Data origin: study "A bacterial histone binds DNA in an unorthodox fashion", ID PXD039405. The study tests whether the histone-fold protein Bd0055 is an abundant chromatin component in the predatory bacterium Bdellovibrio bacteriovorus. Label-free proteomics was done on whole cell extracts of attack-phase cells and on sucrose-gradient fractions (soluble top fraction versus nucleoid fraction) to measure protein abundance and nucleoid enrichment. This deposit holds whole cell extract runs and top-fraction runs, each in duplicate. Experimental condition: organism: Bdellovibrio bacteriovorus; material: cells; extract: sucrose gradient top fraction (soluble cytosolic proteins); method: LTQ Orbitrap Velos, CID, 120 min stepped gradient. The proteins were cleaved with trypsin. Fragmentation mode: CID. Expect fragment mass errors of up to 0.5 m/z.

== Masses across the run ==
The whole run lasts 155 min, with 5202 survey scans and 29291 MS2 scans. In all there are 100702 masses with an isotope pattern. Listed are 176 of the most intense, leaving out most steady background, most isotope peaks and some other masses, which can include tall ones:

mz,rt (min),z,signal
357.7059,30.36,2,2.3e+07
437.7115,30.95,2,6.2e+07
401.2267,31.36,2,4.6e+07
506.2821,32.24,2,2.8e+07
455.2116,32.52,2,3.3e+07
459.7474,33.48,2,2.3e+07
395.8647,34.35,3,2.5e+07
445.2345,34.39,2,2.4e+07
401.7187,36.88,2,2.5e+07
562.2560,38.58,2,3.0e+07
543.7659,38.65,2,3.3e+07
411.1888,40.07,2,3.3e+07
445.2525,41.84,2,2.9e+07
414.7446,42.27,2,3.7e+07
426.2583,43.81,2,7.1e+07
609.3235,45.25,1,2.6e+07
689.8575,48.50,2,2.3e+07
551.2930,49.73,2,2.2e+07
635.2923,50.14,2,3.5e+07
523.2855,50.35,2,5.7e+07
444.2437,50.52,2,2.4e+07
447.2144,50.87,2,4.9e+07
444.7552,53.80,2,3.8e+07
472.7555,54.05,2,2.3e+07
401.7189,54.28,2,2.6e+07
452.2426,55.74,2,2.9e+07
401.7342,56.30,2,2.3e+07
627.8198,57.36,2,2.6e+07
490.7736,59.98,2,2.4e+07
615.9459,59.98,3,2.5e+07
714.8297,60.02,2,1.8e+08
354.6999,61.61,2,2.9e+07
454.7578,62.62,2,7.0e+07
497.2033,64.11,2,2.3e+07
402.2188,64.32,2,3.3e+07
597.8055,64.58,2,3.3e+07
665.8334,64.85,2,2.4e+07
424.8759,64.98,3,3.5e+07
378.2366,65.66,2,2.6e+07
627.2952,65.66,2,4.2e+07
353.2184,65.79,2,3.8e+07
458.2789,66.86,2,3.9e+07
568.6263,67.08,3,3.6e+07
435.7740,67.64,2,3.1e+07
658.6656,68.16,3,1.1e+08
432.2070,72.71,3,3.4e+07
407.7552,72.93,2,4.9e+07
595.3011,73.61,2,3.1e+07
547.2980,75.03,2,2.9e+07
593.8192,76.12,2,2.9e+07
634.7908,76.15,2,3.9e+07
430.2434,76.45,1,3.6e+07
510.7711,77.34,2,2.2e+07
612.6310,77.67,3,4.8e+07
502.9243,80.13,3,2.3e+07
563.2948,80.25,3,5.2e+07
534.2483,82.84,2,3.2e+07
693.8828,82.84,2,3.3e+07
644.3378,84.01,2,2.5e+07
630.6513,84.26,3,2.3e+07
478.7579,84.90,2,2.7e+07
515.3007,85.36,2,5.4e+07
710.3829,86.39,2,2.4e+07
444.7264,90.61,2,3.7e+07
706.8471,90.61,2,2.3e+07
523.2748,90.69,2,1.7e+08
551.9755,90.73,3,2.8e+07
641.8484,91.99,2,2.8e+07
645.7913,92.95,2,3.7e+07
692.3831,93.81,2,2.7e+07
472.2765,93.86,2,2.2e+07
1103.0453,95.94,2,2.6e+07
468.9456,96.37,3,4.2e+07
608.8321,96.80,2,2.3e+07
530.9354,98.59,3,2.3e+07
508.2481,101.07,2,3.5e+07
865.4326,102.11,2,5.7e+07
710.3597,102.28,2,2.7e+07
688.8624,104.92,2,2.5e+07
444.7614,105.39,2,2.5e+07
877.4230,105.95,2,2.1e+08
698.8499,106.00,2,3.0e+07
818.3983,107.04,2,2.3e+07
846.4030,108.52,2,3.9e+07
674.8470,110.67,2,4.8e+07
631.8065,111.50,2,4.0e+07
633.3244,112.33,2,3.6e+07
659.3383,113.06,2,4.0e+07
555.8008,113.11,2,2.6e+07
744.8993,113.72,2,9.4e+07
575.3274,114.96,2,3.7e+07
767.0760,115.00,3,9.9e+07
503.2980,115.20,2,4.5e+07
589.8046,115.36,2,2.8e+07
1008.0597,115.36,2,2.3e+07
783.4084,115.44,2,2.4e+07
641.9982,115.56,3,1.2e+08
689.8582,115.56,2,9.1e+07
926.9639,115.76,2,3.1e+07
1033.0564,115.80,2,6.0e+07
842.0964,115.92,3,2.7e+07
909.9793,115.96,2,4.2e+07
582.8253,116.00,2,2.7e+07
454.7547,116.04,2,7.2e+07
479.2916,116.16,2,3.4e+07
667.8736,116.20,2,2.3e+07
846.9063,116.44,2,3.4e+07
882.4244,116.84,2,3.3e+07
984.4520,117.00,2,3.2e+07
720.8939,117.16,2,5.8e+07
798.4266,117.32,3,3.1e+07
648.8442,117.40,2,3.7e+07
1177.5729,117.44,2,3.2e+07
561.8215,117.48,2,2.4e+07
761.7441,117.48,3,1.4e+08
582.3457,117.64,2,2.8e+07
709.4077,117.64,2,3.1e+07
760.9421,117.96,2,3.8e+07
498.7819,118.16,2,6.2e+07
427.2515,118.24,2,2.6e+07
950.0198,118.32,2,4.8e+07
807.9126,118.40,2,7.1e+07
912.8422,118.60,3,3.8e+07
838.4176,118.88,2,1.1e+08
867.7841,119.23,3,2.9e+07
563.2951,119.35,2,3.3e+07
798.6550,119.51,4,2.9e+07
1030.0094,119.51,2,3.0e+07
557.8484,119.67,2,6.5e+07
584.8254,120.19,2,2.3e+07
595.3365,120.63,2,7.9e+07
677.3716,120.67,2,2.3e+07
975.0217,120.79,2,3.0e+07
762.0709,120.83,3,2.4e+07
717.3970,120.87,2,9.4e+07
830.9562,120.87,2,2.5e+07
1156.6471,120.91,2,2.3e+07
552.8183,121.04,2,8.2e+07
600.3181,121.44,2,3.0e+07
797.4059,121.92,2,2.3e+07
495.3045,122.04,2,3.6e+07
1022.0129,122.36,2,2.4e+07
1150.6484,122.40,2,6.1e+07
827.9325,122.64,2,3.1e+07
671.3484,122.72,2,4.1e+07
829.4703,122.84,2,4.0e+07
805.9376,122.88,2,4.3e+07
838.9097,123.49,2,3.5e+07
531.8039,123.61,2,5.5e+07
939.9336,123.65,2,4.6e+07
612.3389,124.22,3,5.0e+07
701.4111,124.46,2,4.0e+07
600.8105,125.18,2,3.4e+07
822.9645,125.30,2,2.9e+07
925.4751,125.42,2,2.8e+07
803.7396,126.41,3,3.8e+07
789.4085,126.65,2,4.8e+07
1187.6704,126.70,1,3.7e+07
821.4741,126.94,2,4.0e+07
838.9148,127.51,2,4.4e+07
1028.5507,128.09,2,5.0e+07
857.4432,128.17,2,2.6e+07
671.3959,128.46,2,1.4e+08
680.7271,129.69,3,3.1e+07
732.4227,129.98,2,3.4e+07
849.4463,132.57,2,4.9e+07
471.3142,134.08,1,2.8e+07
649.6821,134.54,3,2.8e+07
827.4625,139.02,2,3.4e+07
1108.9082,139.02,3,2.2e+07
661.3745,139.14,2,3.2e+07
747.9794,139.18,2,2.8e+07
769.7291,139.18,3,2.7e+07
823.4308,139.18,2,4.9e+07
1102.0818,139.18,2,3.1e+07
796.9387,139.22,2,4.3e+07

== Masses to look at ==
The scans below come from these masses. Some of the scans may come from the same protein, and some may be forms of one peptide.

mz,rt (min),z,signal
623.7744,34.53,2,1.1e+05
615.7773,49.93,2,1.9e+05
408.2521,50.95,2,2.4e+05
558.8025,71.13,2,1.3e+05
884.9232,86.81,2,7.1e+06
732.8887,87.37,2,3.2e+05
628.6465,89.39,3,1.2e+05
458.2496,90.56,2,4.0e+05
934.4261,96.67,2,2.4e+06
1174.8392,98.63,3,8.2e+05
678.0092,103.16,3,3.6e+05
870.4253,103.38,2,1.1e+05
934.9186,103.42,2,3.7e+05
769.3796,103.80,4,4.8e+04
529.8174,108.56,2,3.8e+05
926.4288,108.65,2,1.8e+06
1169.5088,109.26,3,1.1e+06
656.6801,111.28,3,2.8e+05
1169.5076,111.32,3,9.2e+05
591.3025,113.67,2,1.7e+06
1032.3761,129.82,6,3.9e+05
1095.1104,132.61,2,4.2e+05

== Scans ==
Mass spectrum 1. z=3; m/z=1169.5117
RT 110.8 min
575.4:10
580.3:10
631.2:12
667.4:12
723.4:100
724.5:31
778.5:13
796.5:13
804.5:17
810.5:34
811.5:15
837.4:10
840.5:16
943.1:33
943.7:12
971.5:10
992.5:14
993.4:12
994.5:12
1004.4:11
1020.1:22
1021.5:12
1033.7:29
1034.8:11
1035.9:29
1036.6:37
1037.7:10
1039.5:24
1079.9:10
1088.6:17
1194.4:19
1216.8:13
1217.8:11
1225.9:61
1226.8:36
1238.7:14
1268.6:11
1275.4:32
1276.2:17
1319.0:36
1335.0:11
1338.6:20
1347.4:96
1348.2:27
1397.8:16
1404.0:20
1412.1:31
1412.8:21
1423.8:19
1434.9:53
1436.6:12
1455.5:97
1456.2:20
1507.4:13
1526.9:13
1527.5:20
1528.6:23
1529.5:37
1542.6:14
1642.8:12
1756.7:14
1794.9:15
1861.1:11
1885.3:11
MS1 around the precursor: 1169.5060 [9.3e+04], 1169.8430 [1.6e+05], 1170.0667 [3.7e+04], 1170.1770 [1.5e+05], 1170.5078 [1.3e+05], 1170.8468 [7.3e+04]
Candidate: YGTEFSEGSVNPPASVKDDEGNEMEM[Oxidation]DVIESK
Conf.: 70%
Lower-ranked matches: YGTEFSEGSVNPPASVKDDEGNEM[Oxidation]EMDVIESK 25%
From: Uncharacterized protein (Bd2403, Q6MKI7)
Interpreted peaks, assuming the first:
* 575.4 = y5
* 837.4 = y7
* 1397.8 = y12
* 1526.9 = y13
* 1756.7 = y15
* 943.1 = y16++
* 992.5 = y17++
* 1035.9 = y18++
* 1225.9 = y22++
* 1275.4 = y23++
* 1319.0 = y24++
* 1347.4 = y25++
* 1412.1 = y26++
* 1455.5 = y27++
* 1528.6 = y28++
* 1268.6 = b12
* 1436.6 = b14
* 580.3 = b5-H2O
* 667.4 = b6-H2O
* 1039.5 = b10-H2O

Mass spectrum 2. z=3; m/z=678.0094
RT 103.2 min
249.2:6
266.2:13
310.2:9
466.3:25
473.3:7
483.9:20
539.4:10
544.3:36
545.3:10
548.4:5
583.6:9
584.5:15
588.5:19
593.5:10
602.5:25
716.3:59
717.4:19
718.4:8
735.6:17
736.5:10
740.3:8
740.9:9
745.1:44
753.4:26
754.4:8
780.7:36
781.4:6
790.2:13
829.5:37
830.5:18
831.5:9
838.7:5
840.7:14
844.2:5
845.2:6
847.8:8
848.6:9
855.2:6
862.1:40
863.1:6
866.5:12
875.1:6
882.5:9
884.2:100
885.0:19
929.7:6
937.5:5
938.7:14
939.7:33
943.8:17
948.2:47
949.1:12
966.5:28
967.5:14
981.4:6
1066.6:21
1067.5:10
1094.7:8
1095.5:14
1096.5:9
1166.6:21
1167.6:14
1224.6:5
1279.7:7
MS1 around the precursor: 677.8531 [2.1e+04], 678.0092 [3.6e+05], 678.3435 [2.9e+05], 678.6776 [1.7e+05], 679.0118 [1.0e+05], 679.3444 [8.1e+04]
Candidate: HQSTVSIIAEHLGDAYYK
Conf.: 99%
From: Uncharacterized protein (Bd0225, Q6MR73)
Interpreted peaks:
* 310.2 = y2
* 473.3 = y3
* 544.3 = y4
* 716.3 = y6
* 829.5 = y7
* 966.5 = y8
* 483.9 = y8++
* 1095.5 = y9
* 548.4 = y9++
* 1166.6 = y10
* 1279.7 = y11
* 740.3 = y13++
* 790.2 = y14++
* 840.7 = y15++
* 884.2 = y16++
* 948.2 = y17++
* 266.2 = b2
* 753.4 = b7
* 866.5 = b8
* 937.5 = b9
* 1066.6 = b10
* 602.5 = b11++
* 745.1 = b14++
* 780.7 = b15++
* 862.1 = b16++
* 943.8 = b17++
* 539.4 = y9-H2O++
* 875.1 = y16-H2O++
* 249.2 = b2-NH3
* 593.5 = b11-H2O++
* 545.3 = y4 13C
* 717.4 = y6 13C
* 754.4 = b7 13C
* 830.5 = y7 13C
* 967.5 = y8 13C
* 1067.5 = b10 13C
* 1096.5 = y9 13C
* 1167.6 = y10 13C

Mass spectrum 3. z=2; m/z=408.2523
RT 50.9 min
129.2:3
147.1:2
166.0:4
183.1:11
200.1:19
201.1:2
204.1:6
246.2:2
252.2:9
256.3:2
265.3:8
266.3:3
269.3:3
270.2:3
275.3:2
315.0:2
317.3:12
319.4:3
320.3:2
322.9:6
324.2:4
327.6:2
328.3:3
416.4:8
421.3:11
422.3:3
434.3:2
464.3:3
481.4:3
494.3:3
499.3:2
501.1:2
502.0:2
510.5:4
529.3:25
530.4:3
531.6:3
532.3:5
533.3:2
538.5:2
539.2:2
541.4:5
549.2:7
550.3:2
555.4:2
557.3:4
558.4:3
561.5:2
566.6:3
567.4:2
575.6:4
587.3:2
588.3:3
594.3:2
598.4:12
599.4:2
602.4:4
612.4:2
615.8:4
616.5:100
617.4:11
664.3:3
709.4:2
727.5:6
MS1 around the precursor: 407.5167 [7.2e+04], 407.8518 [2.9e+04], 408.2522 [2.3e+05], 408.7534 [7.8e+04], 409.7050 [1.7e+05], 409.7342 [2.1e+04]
Candidate: AQSLVLGK
Conf.: 99%
From: Methylmalonate-semialdehyde dehydrogenase (mmsA, Q6MMT9)
Interpreted peaks:
* 147.1 = y1
* 204.1 = y2
* 317.3 = y3
* 416.4 = y4
* 529.3 = y5
* 265.3 = y5++
* 616.5 = y6
* 200.1 = b2
* 499.3 = b5
* 612.4 = b6
* 129.2 = y1-H2O
* 598.4 = y6-H2O
* 727.5 = y7-NH3
* 183.1 = b2-NH3
* 481.4 = b5-H2O
* 594.3 = b6-H2O
* 530.4 = y5 13C
* 617.4 = y6 13C

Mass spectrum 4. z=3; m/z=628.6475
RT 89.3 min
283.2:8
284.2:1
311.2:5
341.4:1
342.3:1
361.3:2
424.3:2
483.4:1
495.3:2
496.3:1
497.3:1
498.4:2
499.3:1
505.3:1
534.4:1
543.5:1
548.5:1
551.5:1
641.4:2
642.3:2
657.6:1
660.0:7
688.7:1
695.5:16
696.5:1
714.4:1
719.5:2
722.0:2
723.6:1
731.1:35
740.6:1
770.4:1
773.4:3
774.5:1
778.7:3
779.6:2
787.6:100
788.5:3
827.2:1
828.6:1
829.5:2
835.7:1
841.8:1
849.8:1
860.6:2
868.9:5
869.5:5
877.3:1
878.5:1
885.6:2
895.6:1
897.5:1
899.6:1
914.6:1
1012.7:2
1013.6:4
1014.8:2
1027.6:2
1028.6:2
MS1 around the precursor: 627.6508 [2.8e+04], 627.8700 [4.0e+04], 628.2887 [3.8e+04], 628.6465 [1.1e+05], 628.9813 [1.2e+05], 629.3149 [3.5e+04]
Candidate: FYLAAVYEETRQHEK
Conf.: 99%
From: Uncharacterized protein (Bd0225, Q6MR73)
Interpreted peaks:
* 660.0 = y10++
* 695.5 = y11++
* 731.1 = y12++
* 787.6 = y13++
* 868.9 = y14++
* 311.2 = b2
* 424.3 = b3
* 495.3 = b4
* 778.7 = y13-H2O++
* 283.2 = a2

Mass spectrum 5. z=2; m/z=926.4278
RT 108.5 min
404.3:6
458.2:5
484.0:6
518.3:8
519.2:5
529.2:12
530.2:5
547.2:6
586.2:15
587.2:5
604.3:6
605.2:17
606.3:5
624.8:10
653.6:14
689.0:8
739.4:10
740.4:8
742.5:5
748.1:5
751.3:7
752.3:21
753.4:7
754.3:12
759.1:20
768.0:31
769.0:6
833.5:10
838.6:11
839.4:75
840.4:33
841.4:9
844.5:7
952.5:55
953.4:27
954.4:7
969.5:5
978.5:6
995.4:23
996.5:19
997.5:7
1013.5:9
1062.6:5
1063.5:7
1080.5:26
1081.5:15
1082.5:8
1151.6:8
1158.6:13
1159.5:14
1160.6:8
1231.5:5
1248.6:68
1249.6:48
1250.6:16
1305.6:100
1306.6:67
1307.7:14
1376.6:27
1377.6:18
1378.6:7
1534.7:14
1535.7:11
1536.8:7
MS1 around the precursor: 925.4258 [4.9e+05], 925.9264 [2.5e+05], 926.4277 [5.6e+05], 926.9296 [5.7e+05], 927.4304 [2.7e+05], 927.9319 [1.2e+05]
Candidate: WMGTAGPAQISFSNC[Carbamidomethyl]PK
Conf.: 99%
From: Uncharacterized protein (Bd2403, Q6MKI7)
Interpreted peaks:
* 404.3 = y3
* 518.3 = y4
* 605.2 = y5
* 752.3 = y6
* 839.4 = y7
* 952.5 = y8
* 1080.5 = y9
* 1151.6 = y10
* 1248.6 = y11
* 624.8 = y11++
* 1305.6 = y12
* 653.6 = y12++
* 1376.6 = y13
* 689.0 = y13++
* 739.4 = y14++
* 1534.7 = y15
* 768.0 = y15++
* 833.5 = y16++
* 547.2 = b5
* 604.3 = b6
* 1013.5 = b10
* 1062.6 = y9-H2O
* 1063.5 = y9-NH3
* 1231.5 = y11-NH3
* 759.1 = y15-H2O++
* 458.2 = b4-H2O
* 529.2 = b5-H2O
* 586.2 = b6-H2O
* 754.3 = b8-H2O
* 995.4 = b10-H2O
* 606.3 = y5 13C
* 753.4 = y6 13C
* 840.4 = y7 13C
* 953.4 = y8 13C
* 1081.5 = y9 13C
* 1249.6 = y11 13C
* 1306.6 = y12 13C
* 1377.6 = y13 13C
* 1535.7 = y15 13C

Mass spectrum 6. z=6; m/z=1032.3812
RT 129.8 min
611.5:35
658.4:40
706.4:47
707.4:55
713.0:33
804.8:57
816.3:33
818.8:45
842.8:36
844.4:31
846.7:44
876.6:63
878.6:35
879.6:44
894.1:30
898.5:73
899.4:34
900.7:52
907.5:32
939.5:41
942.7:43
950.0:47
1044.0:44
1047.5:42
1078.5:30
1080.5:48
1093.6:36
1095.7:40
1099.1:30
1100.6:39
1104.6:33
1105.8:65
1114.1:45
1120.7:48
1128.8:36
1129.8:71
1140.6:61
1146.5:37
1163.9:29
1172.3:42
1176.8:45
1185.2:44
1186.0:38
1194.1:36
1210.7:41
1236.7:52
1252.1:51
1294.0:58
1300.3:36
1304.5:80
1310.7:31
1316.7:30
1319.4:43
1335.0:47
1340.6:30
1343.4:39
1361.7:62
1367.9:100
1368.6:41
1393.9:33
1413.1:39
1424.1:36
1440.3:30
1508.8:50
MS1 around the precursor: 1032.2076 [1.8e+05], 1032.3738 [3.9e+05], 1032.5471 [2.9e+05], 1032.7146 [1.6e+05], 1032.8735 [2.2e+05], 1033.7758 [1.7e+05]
Candidate: unknown

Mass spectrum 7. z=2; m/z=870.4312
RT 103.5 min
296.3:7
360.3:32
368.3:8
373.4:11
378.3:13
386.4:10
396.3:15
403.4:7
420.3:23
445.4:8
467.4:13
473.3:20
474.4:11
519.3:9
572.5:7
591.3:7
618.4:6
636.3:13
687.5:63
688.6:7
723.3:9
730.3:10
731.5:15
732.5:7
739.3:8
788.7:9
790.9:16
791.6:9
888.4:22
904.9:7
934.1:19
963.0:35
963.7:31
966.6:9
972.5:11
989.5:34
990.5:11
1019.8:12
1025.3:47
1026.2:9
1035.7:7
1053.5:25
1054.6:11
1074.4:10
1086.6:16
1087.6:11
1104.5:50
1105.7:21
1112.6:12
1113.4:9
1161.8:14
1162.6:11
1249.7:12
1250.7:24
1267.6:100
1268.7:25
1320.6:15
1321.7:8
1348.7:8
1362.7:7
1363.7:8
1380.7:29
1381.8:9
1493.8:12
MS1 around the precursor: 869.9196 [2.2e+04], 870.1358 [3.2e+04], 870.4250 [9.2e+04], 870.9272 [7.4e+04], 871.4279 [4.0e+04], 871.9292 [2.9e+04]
Candidate: M[Oxidation]VLIYDTNSPAVNMR
Conf.: 90%
From: Uncharacterized protein (Bd0225, Q6MR73)
Interpreted peaks:
* 420.3 = y3
* 519.3 = y4
* 687.5 = y6
* 888.4 = y8
* 989.5 = y9
* 1104.5 = y10
* 1267.6 = y11
* 1380.7 = y12
* 1493.8 = y13
* 360.3 = b3
* 473.3 = b4
* 636.3 = b5
* 966.6 = b8
* 1053.5 = b9
* 1320.6 = b12
* 403.4 = y3-NH3
* 572.5 = y5-H2O
* 972.5 = y9-NH3
* 1362.7 = y12-H2O
* 618.4 = b5-H2O
* 1035.7 = b9-H2O
* 688.6 = y6 13C
* 990.5 = y9 13C
* 1054.6 = b9 13C
* 1105.7 = y10 13C
* 1268.7 = y11 13C
* 1321.7 = b12 13C
* 1381.8 = y12 13C

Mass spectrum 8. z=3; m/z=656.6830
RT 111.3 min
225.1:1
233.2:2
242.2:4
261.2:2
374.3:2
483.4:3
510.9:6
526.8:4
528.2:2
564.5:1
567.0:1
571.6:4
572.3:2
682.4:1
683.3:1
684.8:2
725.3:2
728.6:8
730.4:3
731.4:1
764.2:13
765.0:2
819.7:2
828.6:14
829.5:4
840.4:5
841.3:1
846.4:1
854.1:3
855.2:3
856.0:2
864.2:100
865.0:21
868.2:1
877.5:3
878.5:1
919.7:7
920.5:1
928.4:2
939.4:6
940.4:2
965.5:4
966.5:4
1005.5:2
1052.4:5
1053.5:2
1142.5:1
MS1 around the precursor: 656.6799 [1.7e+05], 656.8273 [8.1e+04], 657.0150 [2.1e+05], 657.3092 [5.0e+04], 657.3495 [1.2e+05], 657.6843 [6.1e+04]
Candidate: LQAEASIIHQFGDGNLVR
Conf.: 99%
From: histidine kinase (ntrY, Q6MIW0)
Interpreted peaks:
* 730.4 = y7
* 877.5 = y8
* 1005.5 = y9
* 728.6 = y13++
* 764.2 = y14++
* 828.6 = y15++
* 864.2 = y16++
* 242.2 = b2
* 483.4 = y4-H2O
* 731.4 = y7 13C
* 878.5 = y8 13C

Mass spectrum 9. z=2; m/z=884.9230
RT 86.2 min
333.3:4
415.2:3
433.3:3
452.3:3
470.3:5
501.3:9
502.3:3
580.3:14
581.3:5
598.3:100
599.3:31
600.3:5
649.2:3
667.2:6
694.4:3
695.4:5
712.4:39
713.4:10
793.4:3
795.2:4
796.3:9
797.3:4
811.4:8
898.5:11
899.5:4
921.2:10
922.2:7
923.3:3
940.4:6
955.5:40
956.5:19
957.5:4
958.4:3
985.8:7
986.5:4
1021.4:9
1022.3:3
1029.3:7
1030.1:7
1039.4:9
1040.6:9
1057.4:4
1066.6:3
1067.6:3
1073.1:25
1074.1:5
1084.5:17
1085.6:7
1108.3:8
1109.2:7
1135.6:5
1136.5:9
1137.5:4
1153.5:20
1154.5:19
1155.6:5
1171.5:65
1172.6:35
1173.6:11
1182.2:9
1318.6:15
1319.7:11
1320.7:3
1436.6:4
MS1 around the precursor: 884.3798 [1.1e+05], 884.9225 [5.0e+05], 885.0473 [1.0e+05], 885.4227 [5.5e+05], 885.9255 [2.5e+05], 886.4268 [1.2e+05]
Candidate: YGTEFSEGSVNPPASVK
Conf.: 99%
From: Uncharacterized protein (Bd2403, Q6MKI7)
Interpreted peaks:
* 333.3 = y3
* 501.3 = y5
* 598.3 = y6
* 712.4 = y7
* 811.4 = y8
* 898.5 = y9
* 955.5 = y10
* 1084.5 = y11
* 1171.5 = y12
* 1318.6 = y13
* 1057.4 = b10
* 1436.6 = b14
* 694.4 = y7-H2O
* 695.4 = y7-NH3
* 793.4 = y8-H2O
* 1066.6 = y11-H2O
* 433.3 = b4-H2O
* 667.2 = b6-H2O
* 796.3 = b7-H2O
* 940.4 = b9-H2O
* 1039.4 = b10-H2O
* 1153.5 = b11-H2O
* 580.3 = y6-H2O or b5-H2O
* 502.3 = y5 13C
* 599.3 = y6 13C
* 713.4 = y7 13C
* 797.3 = b7-H2O 13C
* 899.5 = y9 13C
* 956.5 = y10 13C
* 1085.6 = y11 13C
* 1172.6 = y12 13C
* 1319.7 = y13 13C

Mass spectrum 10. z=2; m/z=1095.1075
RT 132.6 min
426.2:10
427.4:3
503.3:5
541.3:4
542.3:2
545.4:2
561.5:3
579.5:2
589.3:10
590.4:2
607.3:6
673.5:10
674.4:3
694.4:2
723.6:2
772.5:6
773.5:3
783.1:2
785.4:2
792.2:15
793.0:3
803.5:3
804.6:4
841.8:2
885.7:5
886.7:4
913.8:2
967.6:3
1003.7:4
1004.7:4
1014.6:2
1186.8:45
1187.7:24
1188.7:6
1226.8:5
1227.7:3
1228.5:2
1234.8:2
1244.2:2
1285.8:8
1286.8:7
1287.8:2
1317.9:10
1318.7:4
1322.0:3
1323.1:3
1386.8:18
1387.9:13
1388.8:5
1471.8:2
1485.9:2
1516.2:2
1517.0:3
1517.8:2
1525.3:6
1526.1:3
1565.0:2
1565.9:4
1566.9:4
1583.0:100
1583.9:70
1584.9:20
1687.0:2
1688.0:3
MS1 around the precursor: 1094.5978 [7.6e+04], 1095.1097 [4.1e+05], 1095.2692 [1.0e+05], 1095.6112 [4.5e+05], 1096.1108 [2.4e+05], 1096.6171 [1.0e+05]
Candidate: no reliable match

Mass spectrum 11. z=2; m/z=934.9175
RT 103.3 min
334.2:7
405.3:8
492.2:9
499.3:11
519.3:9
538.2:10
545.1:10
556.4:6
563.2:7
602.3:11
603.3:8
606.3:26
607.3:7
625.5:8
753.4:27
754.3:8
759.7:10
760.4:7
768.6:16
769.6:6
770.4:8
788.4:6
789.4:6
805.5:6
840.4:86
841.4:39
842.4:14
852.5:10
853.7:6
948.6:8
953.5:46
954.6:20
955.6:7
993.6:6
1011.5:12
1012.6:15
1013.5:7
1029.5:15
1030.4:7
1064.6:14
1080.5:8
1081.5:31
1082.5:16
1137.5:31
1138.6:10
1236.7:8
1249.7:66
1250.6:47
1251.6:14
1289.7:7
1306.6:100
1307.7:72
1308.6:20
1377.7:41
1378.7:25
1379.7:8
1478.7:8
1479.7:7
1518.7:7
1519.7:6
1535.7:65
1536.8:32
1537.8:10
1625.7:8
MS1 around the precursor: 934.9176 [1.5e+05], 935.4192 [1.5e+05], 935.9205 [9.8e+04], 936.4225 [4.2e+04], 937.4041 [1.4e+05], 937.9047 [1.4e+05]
Candidate: WM[Oxidation]GTAGPAQISFSN[Deamidated]C[Carbamidomethyl]PK
Conf.: 90%
Lower-ranked matches: W[Oxidation]MGTAGPAQISFSN[Deamidated]C[Carbamidomethyl]PK 5%
From: Uncharacterized protein (Bd2403, Q6MKI7)
Interpreted peaks, assuming the first:
* 519.3 = y4
* 606.3 = y5
* 753.4 = y6
* 840.4 = y7
* 953.5 = y8
* 1081.5 = y9
* 1249.7 = y11
* 625.5 = y11++
* 1306.6 = y12
* 1377.7 = y13
* 1478.7 = y14
* 1535.7 = y15
* 768.6 = y15++
* 334.2 = b2
* 492.2 = b4
* 563.2 = b5
* 788.4 = b8
* 1029.5 = b10
* 1625.7 = b15
* 1064.6 = y9-NH3
* 1289.7 = y12-NH3
* 1518.7 = y15-NH3
* 602.3 = b6-H2O
* 770.4 = b8-H2O
* 1011.5 = b10-H2O
* 1012.6 = b10-NH3
* 607.3 = y5 13C
* 754.3 = y6 13C
* 841.4 = y7 13C
* 954.6 = y8 13C
* 1013.5 = b10-NH3 13C
* 1030.4 = b10 13C
* 1082.5 = y9 13C
* 1250.6 = y11 13C
* 1307.7 = y12 13C
* 1378.7 = y13 13C
* 1479.7 = y14 13C
* 1519.7 = y15-NH3 13C
* 1536.8 = y15 13C

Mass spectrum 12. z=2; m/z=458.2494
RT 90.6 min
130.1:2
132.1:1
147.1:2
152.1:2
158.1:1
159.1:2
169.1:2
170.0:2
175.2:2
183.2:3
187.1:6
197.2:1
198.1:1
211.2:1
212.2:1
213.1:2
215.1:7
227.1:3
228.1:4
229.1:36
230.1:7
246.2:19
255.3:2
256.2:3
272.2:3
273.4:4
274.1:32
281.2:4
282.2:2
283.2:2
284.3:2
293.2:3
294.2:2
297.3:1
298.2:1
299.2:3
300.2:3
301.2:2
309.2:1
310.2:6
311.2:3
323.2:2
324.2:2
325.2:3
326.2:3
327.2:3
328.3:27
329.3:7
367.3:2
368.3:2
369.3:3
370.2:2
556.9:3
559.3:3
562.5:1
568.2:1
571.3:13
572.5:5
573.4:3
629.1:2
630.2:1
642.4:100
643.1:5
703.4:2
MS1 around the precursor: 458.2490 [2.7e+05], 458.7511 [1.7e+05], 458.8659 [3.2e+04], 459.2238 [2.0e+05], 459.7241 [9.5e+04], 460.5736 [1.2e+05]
Candidate: SWADVPLK
Conf.: 45%
From: Methylmalonate-semialdehyde dehydrogenase (mmsA, Q6MMT9), if the peptide is right
Interpreted peaks:
* 229.1 = y4++
* 571.3 = y5
* 642.4 = y6
* 274.1 = b2
* 559.3 = b5
* 256.2 = b2-H2O
* 246.2 = a2

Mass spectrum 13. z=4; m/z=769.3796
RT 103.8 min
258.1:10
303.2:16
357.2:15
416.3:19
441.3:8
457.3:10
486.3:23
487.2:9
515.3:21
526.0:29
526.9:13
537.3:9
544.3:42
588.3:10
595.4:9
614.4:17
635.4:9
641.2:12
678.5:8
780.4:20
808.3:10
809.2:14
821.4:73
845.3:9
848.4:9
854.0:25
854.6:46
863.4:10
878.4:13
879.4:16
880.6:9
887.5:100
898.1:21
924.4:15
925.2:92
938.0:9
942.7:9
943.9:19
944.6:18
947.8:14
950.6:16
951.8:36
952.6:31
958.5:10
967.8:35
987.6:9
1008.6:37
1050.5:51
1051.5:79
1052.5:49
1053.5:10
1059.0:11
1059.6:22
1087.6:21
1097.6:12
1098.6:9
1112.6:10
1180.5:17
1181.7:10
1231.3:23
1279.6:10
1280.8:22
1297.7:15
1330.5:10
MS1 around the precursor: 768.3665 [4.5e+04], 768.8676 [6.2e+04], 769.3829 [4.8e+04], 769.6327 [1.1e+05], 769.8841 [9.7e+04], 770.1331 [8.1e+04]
Candidate: YHLAYANVKEEPEAGDDITSQEVVLGAR
Conf.: 90%
From: Porin (Bd0459, Q6MQK7)
Interpreted peaks:
* 303.2 = y3
* 416.3 = y4
* 515.3 = y5
* 614.4 = y6
* 958.5 = y9
* 1059.6 = y10
* 879.4 = y17++
* 595.4 = b10++
* 808.3 = b14++
* 951.8 = b17++
* 1059.0 = b19++
* 1231.3 = b22++
* 1280.8 = b23++
* 1330.5 = b24++
* 887.5 = b24+++
* 925.2 = b25+++
* 967.8 = b27+++
* 457.3 = a4
* 821.4 = b22+++ or y16-H2O++

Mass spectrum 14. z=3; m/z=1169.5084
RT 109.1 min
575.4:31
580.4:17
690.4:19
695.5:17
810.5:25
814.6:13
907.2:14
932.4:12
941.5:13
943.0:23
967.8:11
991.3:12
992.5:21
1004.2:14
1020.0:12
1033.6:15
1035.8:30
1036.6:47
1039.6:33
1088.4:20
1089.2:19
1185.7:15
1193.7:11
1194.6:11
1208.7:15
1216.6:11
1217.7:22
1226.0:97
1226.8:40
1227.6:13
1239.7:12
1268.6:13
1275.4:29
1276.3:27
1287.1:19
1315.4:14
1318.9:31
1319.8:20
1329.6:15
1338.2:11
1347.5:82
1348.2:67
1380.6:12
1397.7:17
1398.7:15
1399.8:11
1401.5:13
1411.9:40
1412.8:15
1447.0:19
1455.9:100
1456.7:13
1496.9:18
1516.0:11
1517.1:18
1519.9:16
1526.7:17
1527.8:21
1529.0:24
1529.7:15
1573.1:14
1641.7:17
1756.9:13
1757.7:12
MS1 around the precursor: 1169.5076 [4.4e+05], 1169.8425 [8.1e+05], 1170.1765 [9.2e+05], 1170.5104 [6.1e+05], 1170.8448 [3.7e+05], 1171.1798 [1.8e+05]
Candidate: YGTEFSEGSVNPPASVKDDEGNEM[Oxidation]EMDVIESK
Conf.: 85%
Lower-ranked matches: YGTEFSEGSVNPPASVKDDEGNEMEM[Oxidation]DVIESK 10%
From: Uncharacterized protein (Bd2403, Q6MKI7)
Interpreted peaks, assuming the first:
* 575.4 = y5
* 690.4 = y6
* 1397.7 = y12
* 1526.7 = y13
* 1641.7 = y14
* 1756.9 = y15
* 943.0 = y16++
* 992.5 = y17++
* 1226.0 = y22++
* 1275.4 = y23++
* 1318.9 = y24++
* 1347.5 = y25++
* 1411.9 = y26++
* 1529.0 = y28++
* 1268.6 = b12
* 991.3 = b19++
* 1573.1 = b29++
* 932.4 = y8-H2O
* 1380.6 = y12-NH3
* 580.4 = b5-H2O
* 1039.6 = b10-H2O
* 1398.7 = y12 13C
* 1527.8 = y13 13C
* 1757.7 = y15 13C

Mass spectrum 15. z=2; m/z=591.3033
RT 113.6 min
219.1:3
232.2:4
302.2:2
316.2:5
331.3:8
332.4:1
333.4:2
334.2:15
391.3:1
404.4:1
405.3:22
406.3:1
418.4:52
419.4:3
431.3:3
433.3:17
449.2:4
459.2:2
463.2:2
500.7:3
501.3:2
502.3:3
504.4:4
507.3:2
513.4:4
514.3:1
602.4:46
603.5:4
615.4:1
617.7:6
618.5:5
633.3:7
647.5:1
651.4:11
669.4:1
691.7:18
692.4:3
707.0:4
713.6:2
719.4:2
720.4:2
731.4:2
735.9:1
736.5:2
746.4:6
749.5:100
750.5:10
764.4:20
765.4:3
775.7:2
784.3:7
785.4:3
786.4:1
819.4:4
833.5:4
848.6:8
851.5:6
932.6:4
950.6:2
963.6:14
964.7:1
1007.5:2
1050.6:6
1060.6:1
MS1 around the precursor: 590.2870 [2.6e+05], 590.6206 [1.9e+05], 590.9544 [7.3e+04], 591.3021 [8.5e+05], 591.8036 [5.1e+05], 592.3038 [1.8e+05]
Candidate: MSDVFALSVGR
Conf.: 99%
From: Porin (Bd0459, Q6MQK7)
Interpreted peaks:
* 232.2 = y2
* 331.3 = y3
* 418.4 = y4
* 602.4 = y6
* 749.5 = y7
* 848.6 = y8
* 963.6 = y9
* 1050.6 = y10
* 219.1 = b2
* 334.2 = b3
* 433.3 = b4
* 651.4 = b6
* 764.4 = b7
* 851.5 = b8
* 950.6 = b9
* 1007.5 = b10
* 513.4 = y5-H2O
* 316.2 = b3-H2O
* 633.3 = b6-H2O
* 746.4 = b7-H2O
* 833.5 = b8-H2O
* 932.6 = b9-H2O
* 405.3 = a4
* 736.5 = a7
* 419.4 = y4 13C
* 603.5 = y6 13C
* 750.5 = y7 13C
* 765.4 = b7 13C
* 964.7 = y9 13C

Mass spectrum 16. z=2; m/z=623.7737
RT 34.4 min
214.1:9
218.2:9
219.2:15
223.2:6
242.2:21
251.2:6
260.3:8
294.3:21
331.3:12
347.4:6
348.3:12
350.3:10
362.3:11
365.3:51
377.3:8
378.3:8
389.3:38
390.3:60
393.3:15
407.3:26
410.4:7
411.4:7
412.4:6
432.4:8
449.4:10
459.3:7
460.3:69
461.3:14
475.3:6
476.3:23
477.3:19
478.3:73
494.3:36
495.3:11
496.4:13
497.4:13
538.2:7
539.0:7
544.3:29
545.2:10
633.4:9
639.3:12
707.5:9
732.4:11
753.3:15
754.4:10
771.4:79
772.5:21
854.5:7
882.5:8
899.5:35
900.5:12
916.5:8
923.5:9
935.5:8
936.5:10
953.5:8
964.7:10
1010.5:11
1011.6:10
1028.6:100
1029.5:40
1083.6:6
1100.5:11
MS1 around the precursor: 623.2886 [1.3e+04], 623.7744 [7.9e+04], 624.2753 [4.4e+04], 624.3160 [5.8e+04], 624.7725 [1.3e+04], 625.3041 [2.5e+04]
Candidate: AM[Oxidation]EQYNTVM[Oxidation]K
Conf.: 99%
From: Uncharacterized protein (Bd0225, Q6MR73)
Interpreted peaks:
* 294.3 = y2
* 393.3 = y3
* 494.3 = y4
* 771.4 = y6
* 899.5 = y7
* 1028.6 = y8
* 219.2 = b2
* 348.3 = b3
* 476.3 = b4
* 639.3 = b5
* 753.3 = b6
* 854.5 = b7
* 953.5 = b8
* 1100.5 = b9
* 882.5 = y7-NH3
* 1010.5 = y8-H2O
* 459.3 = b4-NH3
* 935.5 = b8-H2O
* 936.5 = b8-NH3
* 1083.6 = b9-NH3
* 495.3 = y4 13C
* 772.5 = y6 13C
* 900.5 = y7 13C
* 1029.5 = y8 13C

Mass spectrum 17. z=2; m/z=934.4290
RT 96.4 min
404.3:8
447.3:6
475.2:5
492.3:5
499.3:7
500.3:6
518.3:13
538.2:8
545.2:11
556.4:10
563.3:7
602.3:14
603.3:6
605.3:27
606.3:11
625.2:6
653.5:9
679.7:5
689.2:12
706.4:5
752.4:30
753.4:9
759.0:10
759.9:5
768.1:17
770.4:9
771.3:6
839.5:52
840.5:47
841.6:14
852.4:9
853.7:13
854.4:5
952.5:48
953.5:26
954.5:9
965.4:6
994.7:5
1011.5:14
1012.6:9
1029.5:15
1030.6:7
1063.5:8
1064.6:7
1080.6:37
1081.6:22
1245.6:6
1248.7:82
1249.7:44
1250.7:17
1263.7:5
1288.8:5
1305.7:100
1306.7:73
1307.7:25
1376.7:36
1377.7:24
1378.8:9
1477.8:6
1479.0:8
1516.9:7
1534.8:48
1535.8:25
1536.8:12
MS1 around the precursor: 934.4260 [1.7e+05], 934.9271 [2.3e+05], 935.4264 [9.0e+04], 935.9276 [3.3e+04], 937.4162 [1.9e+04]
Compared with scan 11, the neutral mass is about 0.98 Da lighter. Recurring here: scan 11's b4, b5, b10 and y11++.
Candidate: WM[Oxidation]GTAGPAQISFSNC[Carbamidomethyl]PK
Conf.: 99%
From: Uncharacterized protein (Bd2403, Q6MKI7)
Interpreted peaks:
* 404.3 = y3
* 518.3 = y4
* 605.3 = y5
* 752.4 = y6
* 839.5 = y7
* 952.5 = y8
* 1080.6 = y9
* 1248.7 = y11
* 625.2 = y11++
* 1305.7 = y12
* 653.5 = y12++
* 1376.7 = y13
* 689.2 = y13++
* 1477.8 = y14
* 1534.8 = y15
* 768.1 = y15++
* 492.3 = b4
* 563.3 = b5
* 1029.5 = b10
* 1263.7 = b12
* 1063.5 = y9-NH3
* 1288.8 = y12-NH3
* 1516.9 = y15-H2O
* 759.0 = y15-H2O++
* 475.2 = b4-NH3
* 545.2 = b5-H2O
* 602.3 = b6-H2O
* 770.4 = b8-H2O
* 1011.5 = b10-H2O
* 1245.6 = b12-H2O
* 606.3 = y5 13C
* 753.4 = y6 13C
* 771.3 = b8-H2O 13C
* 953.5 = y8 13C
* 1012.6 = b10-H2O 13C
* 1030.6 = b10 13C
* 1081.6 = y9 13C
* 1249.7 = y11 13C
* 1306.7 = y12 13C
* 1377.7 = y13 13C
* 1535.8 = y15 13C

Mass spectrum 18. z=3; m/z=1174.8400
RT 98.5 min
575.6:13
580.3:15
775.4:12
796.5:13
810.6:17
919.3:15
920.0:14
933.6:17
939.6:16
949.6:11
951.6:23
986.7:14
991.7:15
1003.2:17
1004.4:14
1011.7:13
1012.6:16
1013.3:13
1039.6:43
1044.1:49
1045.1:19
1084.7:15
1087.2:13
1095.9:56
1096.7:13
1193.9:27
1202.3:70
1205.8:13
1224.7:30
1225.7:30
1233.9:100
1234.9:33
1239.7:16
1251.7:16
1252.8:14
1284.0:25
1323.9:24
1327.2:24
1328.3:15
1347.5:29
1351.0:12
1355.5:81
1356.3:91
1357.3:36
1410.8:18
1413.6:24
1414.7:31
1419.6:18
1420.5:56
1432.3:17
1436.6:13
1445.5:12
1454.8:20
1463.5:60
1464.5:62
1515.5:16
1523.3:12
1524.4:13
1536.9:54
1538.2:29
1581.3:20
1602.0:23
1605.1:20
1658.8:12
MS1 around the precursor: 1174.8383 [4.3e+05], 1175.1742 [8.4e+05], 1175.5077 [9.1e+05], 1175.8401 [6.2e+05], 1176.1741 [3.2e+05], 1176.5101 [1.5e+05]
Compared with scan 14, this peptide measures about 15.99 Da heavier. Shared peaks include that scan's y5. Shifted by that mass, divided by the ion's charge: scan 14's y12 to 1413.6, y22++ to 1233.9, y25++ to 1355.5, y28++ to 1536.9.
Candidate: YGTEFSEGSVNPPASVKDDEGNEM[Oxidation]EM[Oxidation]DVIESK
Conf.: 90%
From: Uncharacterized protein (Bd2403, Q6MKI7)
Interpreted peaks:
* 575.6 = y5
* 1356.3 = y11
* 1413.6 = y12
* 1044.1 = y18++
* 1233.9 = y22++
* 1355.5 = y25++
* 1463.5 = y27++
* 1536.9 = y28++
* 1436.6 = b14
* 933.6 = b18++
* 1205.8 = b23++
* 1524.4 = b28++
* 1410.8 = y26-H2O++
* 580.3 = b5-H2O
* 1347.5 = b13-H2O
* 1419.6 = y26++ or b14-NH3
* 1357.3 = y11 13C

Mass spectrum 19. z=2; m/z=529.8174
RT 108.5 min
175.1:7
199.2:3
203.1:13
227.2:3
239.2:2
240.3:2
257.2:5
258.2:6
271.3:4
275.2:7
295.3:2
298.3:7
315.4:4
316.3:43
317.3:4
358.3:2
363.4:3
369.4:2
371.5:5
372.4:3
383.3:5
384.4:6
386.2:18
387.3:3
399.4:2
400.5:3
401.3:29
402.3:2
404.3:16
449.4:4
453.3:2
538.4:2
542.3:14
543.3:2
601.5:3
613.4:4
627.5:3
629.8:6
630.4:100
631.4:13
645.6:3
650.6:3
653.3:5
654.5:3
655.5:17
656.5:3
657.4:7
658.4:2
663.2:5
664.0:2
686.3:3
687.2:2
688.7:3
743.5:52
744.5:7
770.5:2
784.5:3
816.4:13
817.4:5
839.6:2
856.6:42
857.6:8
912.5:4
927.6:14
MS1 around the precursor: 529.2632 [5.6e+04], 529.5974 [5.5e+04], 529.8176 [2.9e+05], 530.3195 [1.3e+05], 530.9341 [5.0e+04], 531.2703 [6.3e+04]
Candidate: MALILIEQK
Conf.: 99%
From: Uncharacterized protein (Bd0225, Q6MR73)
Interpreted peaks:
* 275.2 = y2
* 404.3 = y3
* 630.4 = y5
* 743.5 = y6
* 856.6 = y7
* 927.6 = y8
* 203.1 = b2
* 316.3 = b3
* 542.3 = b5
* 655.5 = b6
* 784.5 = b7
* 912.5 = b8
* 257.2 = y2-H2O
* 258.2 = y2-NH3
* 386.2 = y3-H2O
* 613.4 = y5-NH3
* 839.6 = y7-NH3
* 298.3 = b3-H2O
* 175.1 = a2
* 401.3 = a4
* 627.5 = a6
* 543.3 = b5 13C
* 631.4 = y5 13C
* 656.5 = b6 13C
* 744.5 = y6 13C
* 857.6 = y7 13C

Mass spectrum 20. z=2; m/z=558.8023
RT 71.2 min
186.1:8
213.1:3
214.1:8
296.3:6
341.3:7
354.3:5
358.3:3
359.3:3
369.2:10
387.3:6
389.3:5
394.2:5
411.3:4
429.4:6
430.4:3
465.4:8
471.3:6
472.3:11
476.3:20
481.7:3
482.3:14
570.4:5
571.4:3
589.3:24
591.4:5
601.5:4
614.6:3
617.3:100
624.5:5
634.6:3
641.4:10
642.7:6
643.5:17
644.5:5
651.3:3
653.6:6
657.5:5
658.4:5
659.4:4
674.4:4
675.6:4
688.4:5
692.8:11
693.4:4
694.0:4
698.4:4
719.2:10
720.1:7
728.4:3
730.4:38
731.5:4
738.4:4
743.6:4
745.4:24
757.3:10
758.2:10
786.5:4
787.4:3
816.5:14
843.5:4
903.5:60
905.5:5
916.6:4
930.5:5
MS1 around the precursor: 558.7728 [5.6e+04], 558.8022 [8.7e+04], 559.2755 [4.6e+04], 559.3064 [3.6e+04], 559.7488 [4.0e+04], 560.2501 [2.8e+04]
Candidate: NVSAGVISVDR
Conf.: 99%
From: histidine kinase (ntrY, Q6MIW0)
Interpreted peaks:
* 389.3 = y3
* 476.3 = y4
* 589.3 = y5
* 688.4 = y6
* 745.4 = y7
* 816.5 = y8
* 903.5 = y9
* 214.1 = b2
* 641.4 = b7
* 354.3 = b4-H2O
* 411.3 = b5-H2O
* 186.1 = a2

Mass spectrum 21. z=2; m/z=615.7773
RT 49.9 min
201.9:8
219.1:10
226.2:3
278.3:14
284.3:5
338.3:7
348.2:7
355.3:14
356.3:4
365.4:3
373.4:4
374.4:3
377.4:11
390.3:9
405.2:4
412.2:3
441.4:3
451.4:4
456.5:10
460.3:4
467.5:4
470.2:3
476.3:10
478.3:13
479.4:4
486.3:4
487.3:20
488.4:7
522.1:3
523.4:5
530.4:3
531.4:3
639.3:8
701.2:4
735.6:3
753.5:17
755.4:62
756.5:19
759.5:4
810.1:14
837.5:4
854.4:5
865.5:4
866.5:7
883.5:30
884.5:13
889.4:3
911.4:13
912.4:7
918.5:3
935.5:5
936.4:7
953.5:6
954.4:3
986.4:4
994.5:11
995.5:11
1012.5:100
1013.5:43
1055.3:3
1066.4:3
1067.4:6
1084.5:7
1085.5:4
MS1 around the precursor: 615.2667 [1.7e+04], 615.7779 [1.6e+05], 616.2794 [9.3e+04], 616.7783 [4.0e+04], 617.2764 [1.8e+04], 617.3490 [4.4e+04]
Against scan 16, this peptide measures about 15.99 Da lighter. The peaks in common include that scan's b2, b3, b4, b5, b6, b7 and b8. Moved by the same mass: that scan's b9 to 1084.5, y2 to 278.3, y3 to 377.4, y4 to 478.3, y6 to 755.4.
Candidate: AM[Oxidation]EQYNTVMK
Conf.: 99%
From: Uncharacterized protein (Bd0225, Q6MR73)
Interpreted peaks:
* 278.3 = y2
* 377.4 = y3
* 478.3 = y4
* 755.4 = y6
* 883.5 = y7
* 1012.5 = y8
* 219.1 = b2
* 348.2 = b3
* 476.3 = b4
* 639.3 = b5
* 753.5 = b6
* 854.4 = b7
* 953.5 = b8
* 1084.5 = b9
* 460.3 = y4-H2O
* 865.5 = y7-H2O
* 866.5 = y7-NH3
* 994.5 = y8-H2O
* 936.4 = b8-NH3
* 1066.4 = b9-H2O
* 1067.4 = b9-NH3
* 479.4 = y4 13C
* 756.5 = y6 13C
* 884.5 = y7 13C
* 954.4 = b8 13C
* 1013.5 = y8 13C
* 1085.5 = b9 13C

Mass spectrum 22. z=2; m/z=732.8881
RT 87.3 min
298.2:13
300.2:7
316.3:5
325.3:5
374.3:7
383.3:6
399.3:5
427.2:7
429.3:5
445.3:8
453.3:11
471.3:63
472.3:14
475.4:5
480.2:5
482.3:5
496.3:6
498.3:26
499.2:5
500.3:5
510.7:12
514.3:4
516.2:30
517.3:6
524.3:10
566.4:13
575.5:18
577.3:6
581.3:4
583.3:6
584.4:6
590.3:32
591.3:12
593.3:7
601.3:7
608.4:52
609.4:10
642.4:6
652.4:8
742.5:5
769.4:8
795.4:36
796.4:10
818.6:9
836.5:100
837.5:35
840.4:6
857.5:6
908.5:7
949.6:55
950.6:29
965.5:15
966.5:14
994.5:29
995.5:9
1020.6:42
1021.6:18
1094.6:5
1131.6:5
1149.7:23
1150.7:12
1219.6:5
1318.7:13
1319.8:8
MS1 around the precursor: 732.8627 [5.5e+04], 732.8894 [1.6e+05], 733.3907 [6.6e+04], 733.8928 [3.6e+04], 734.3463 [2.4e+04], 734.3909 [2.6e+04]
Candidate: DTVEAIIDHPQVK
Conf.: 99%
From: Methylmalonate-semialdehyde dehydrogenase (mmsA, Q6MMT9)
Interpreted peaks:
* 374.3 = y3
* 471.3 = y4
* 608.4 = y5
* 836.5 = y7
* 949.6 = y8
* 475.4 = y8++
* 1020.6 = y9
* 510.7 = y9++
* 1149.7 = y10
* 575.5 = y10++
* 445.3 = b4
* 516.2 = b5
* 742.5 = b7
* 857.5 = b8
* 994.5 = b9
* 1219.6 = b11
* 1318.7 = b12
* 453.3 = y4-H2O
* 590.3 = y5-H2O
* 818.6 = y7-H2O
* 1131.6 = y10-H2O
* 566.4 = y10-H2O++
* 298.2 = b3-H2O
* 427.2 = b4-H2O
* 498.3 = b5-H2O
* 840.4 = b8-NH3
* 472.3 = y4 13C
* 517.3 = b5 13C
* 609.4 = y5 13C
* 837.5 = y7 13C
* 950.6 = y8 13C
* 995.5 = b9 13C
* 1021.6 = y9 13C
* 1150.7 = y10 13C
* 1319.8 = b12 13C

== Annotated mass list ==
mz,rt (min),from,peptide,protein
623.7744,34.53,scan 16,AM[Oxidation]EQYNTVM[Oxidation]K,Uncharacterized protein (Q6MR73)
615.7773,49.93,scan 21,AM[Oxidation]EQYNTVMK,Uncharacterized protein (Q6MR73)
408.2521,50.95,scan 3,AQSLVLGK,mmsA
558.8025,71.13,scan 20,NVSAGVISVDR,ntrY
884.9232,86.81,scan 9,YGTEFSEGSVNPPASVK,Uncharacterized protein (Q6MKI7)
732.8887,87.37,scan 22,DTVEAIIDHPQVK,mmsA
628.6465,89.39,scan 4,FYLAAVYEETRQHEK,Uncharacterized protein (Q6MR73)
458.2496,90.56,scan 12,SWADVPLK (only a guess),"mmsA, if the peptide is right"
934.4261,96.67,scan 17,WM[Oxidation]GTAGPAQISFSNC[Carbamidomethyl]PK,Uncharacterized protein (Q6MKI7)
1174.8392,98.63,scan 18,YGTEFSEGSVNPPASVKDDEGNEM[Oxidation]EM[Oxidation]DVIESK,Uncharacterized protein (Q6MKI7)
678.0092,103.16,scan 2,HQSTVSIIAEHLGDAYYK,Uncharacterized protein (Q6MR73)
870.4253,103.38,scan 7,M[Oxidation]VLIYDTNSPAVNMR,Uncharacterized protein (Q6MR73)
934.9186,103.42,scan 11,WM[Oxidation]GTAGPAQISFSN[Deamidated]C[Carbamidomethyl]PK (site uncertain),Uncharacterized protein (Q6MKI7)
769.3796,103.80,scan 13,YHLAYANVKEEPEAGDDITSQEVVLGAR,Porin (Q6MQK7)
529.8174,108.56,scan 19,MALILIEQK,Uncharacterized protein (Q6MR73)
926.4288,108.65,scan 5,WMGTAGPAQISFSNC[Carbamidomethyl]PK,Uncharacterized protein (Q6MKI7)
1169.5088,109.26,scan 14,YGTEFSEGSVNPPASVKDDEGNEM[Oxidation]EMDVIESK (site uncertain),Uncharacterized protein (Q6MKI7)
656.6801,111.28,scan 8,LQAEASIIHQFGDGNLVR,ntrY
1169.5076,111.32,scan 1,YGTEFSEGSVNPPASVKDDEGNEMEM[Oxidation]DVIESK (site uncertain),Uncharacterized protein (Q6MKI7)
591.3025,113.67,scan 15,MSDVFALSVGR,Porin (Q6MQK7)
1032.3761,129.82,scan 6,not assigned,-
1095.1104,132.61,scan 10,not assigned,-

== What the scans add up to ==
- Scans 1, 5, 9, 11, 14, 17 and 18: 3 peptides of Uncharacterized protein (Bd2403, Q6MKI7). These scans cover residues 68-84 and 125-156 of its 163 residues.
- Scans 2, 4, 7, 16, 19 and 21: 5 peptides of Uncharacterized protein (Bd0225, Q6MR73). These scans cover residues 98-112, 160-169, 322-330, 354-368 and 550-567 of its 627 residues.
- Scans 3 and 22: 2 peptides of Methylmalonate-semialdehyde dehydrogenase (mmsA, Q6MMT9). These scans cover residues 213-225 and 310-317 of its 491 residues. Scan 12 may belong here too.
- Scans 8 and 20: 2 peptides of histidine kinase (ntrY, Q6MIW0). These scans cover residues 235-252 and 395-405 of its 737 residues.
- Scans 13 and 15: 2 peptides of Porin (Bd0459, Q6MQK7). These scans cover residues 96-106 and 313-340 of its 347 residues.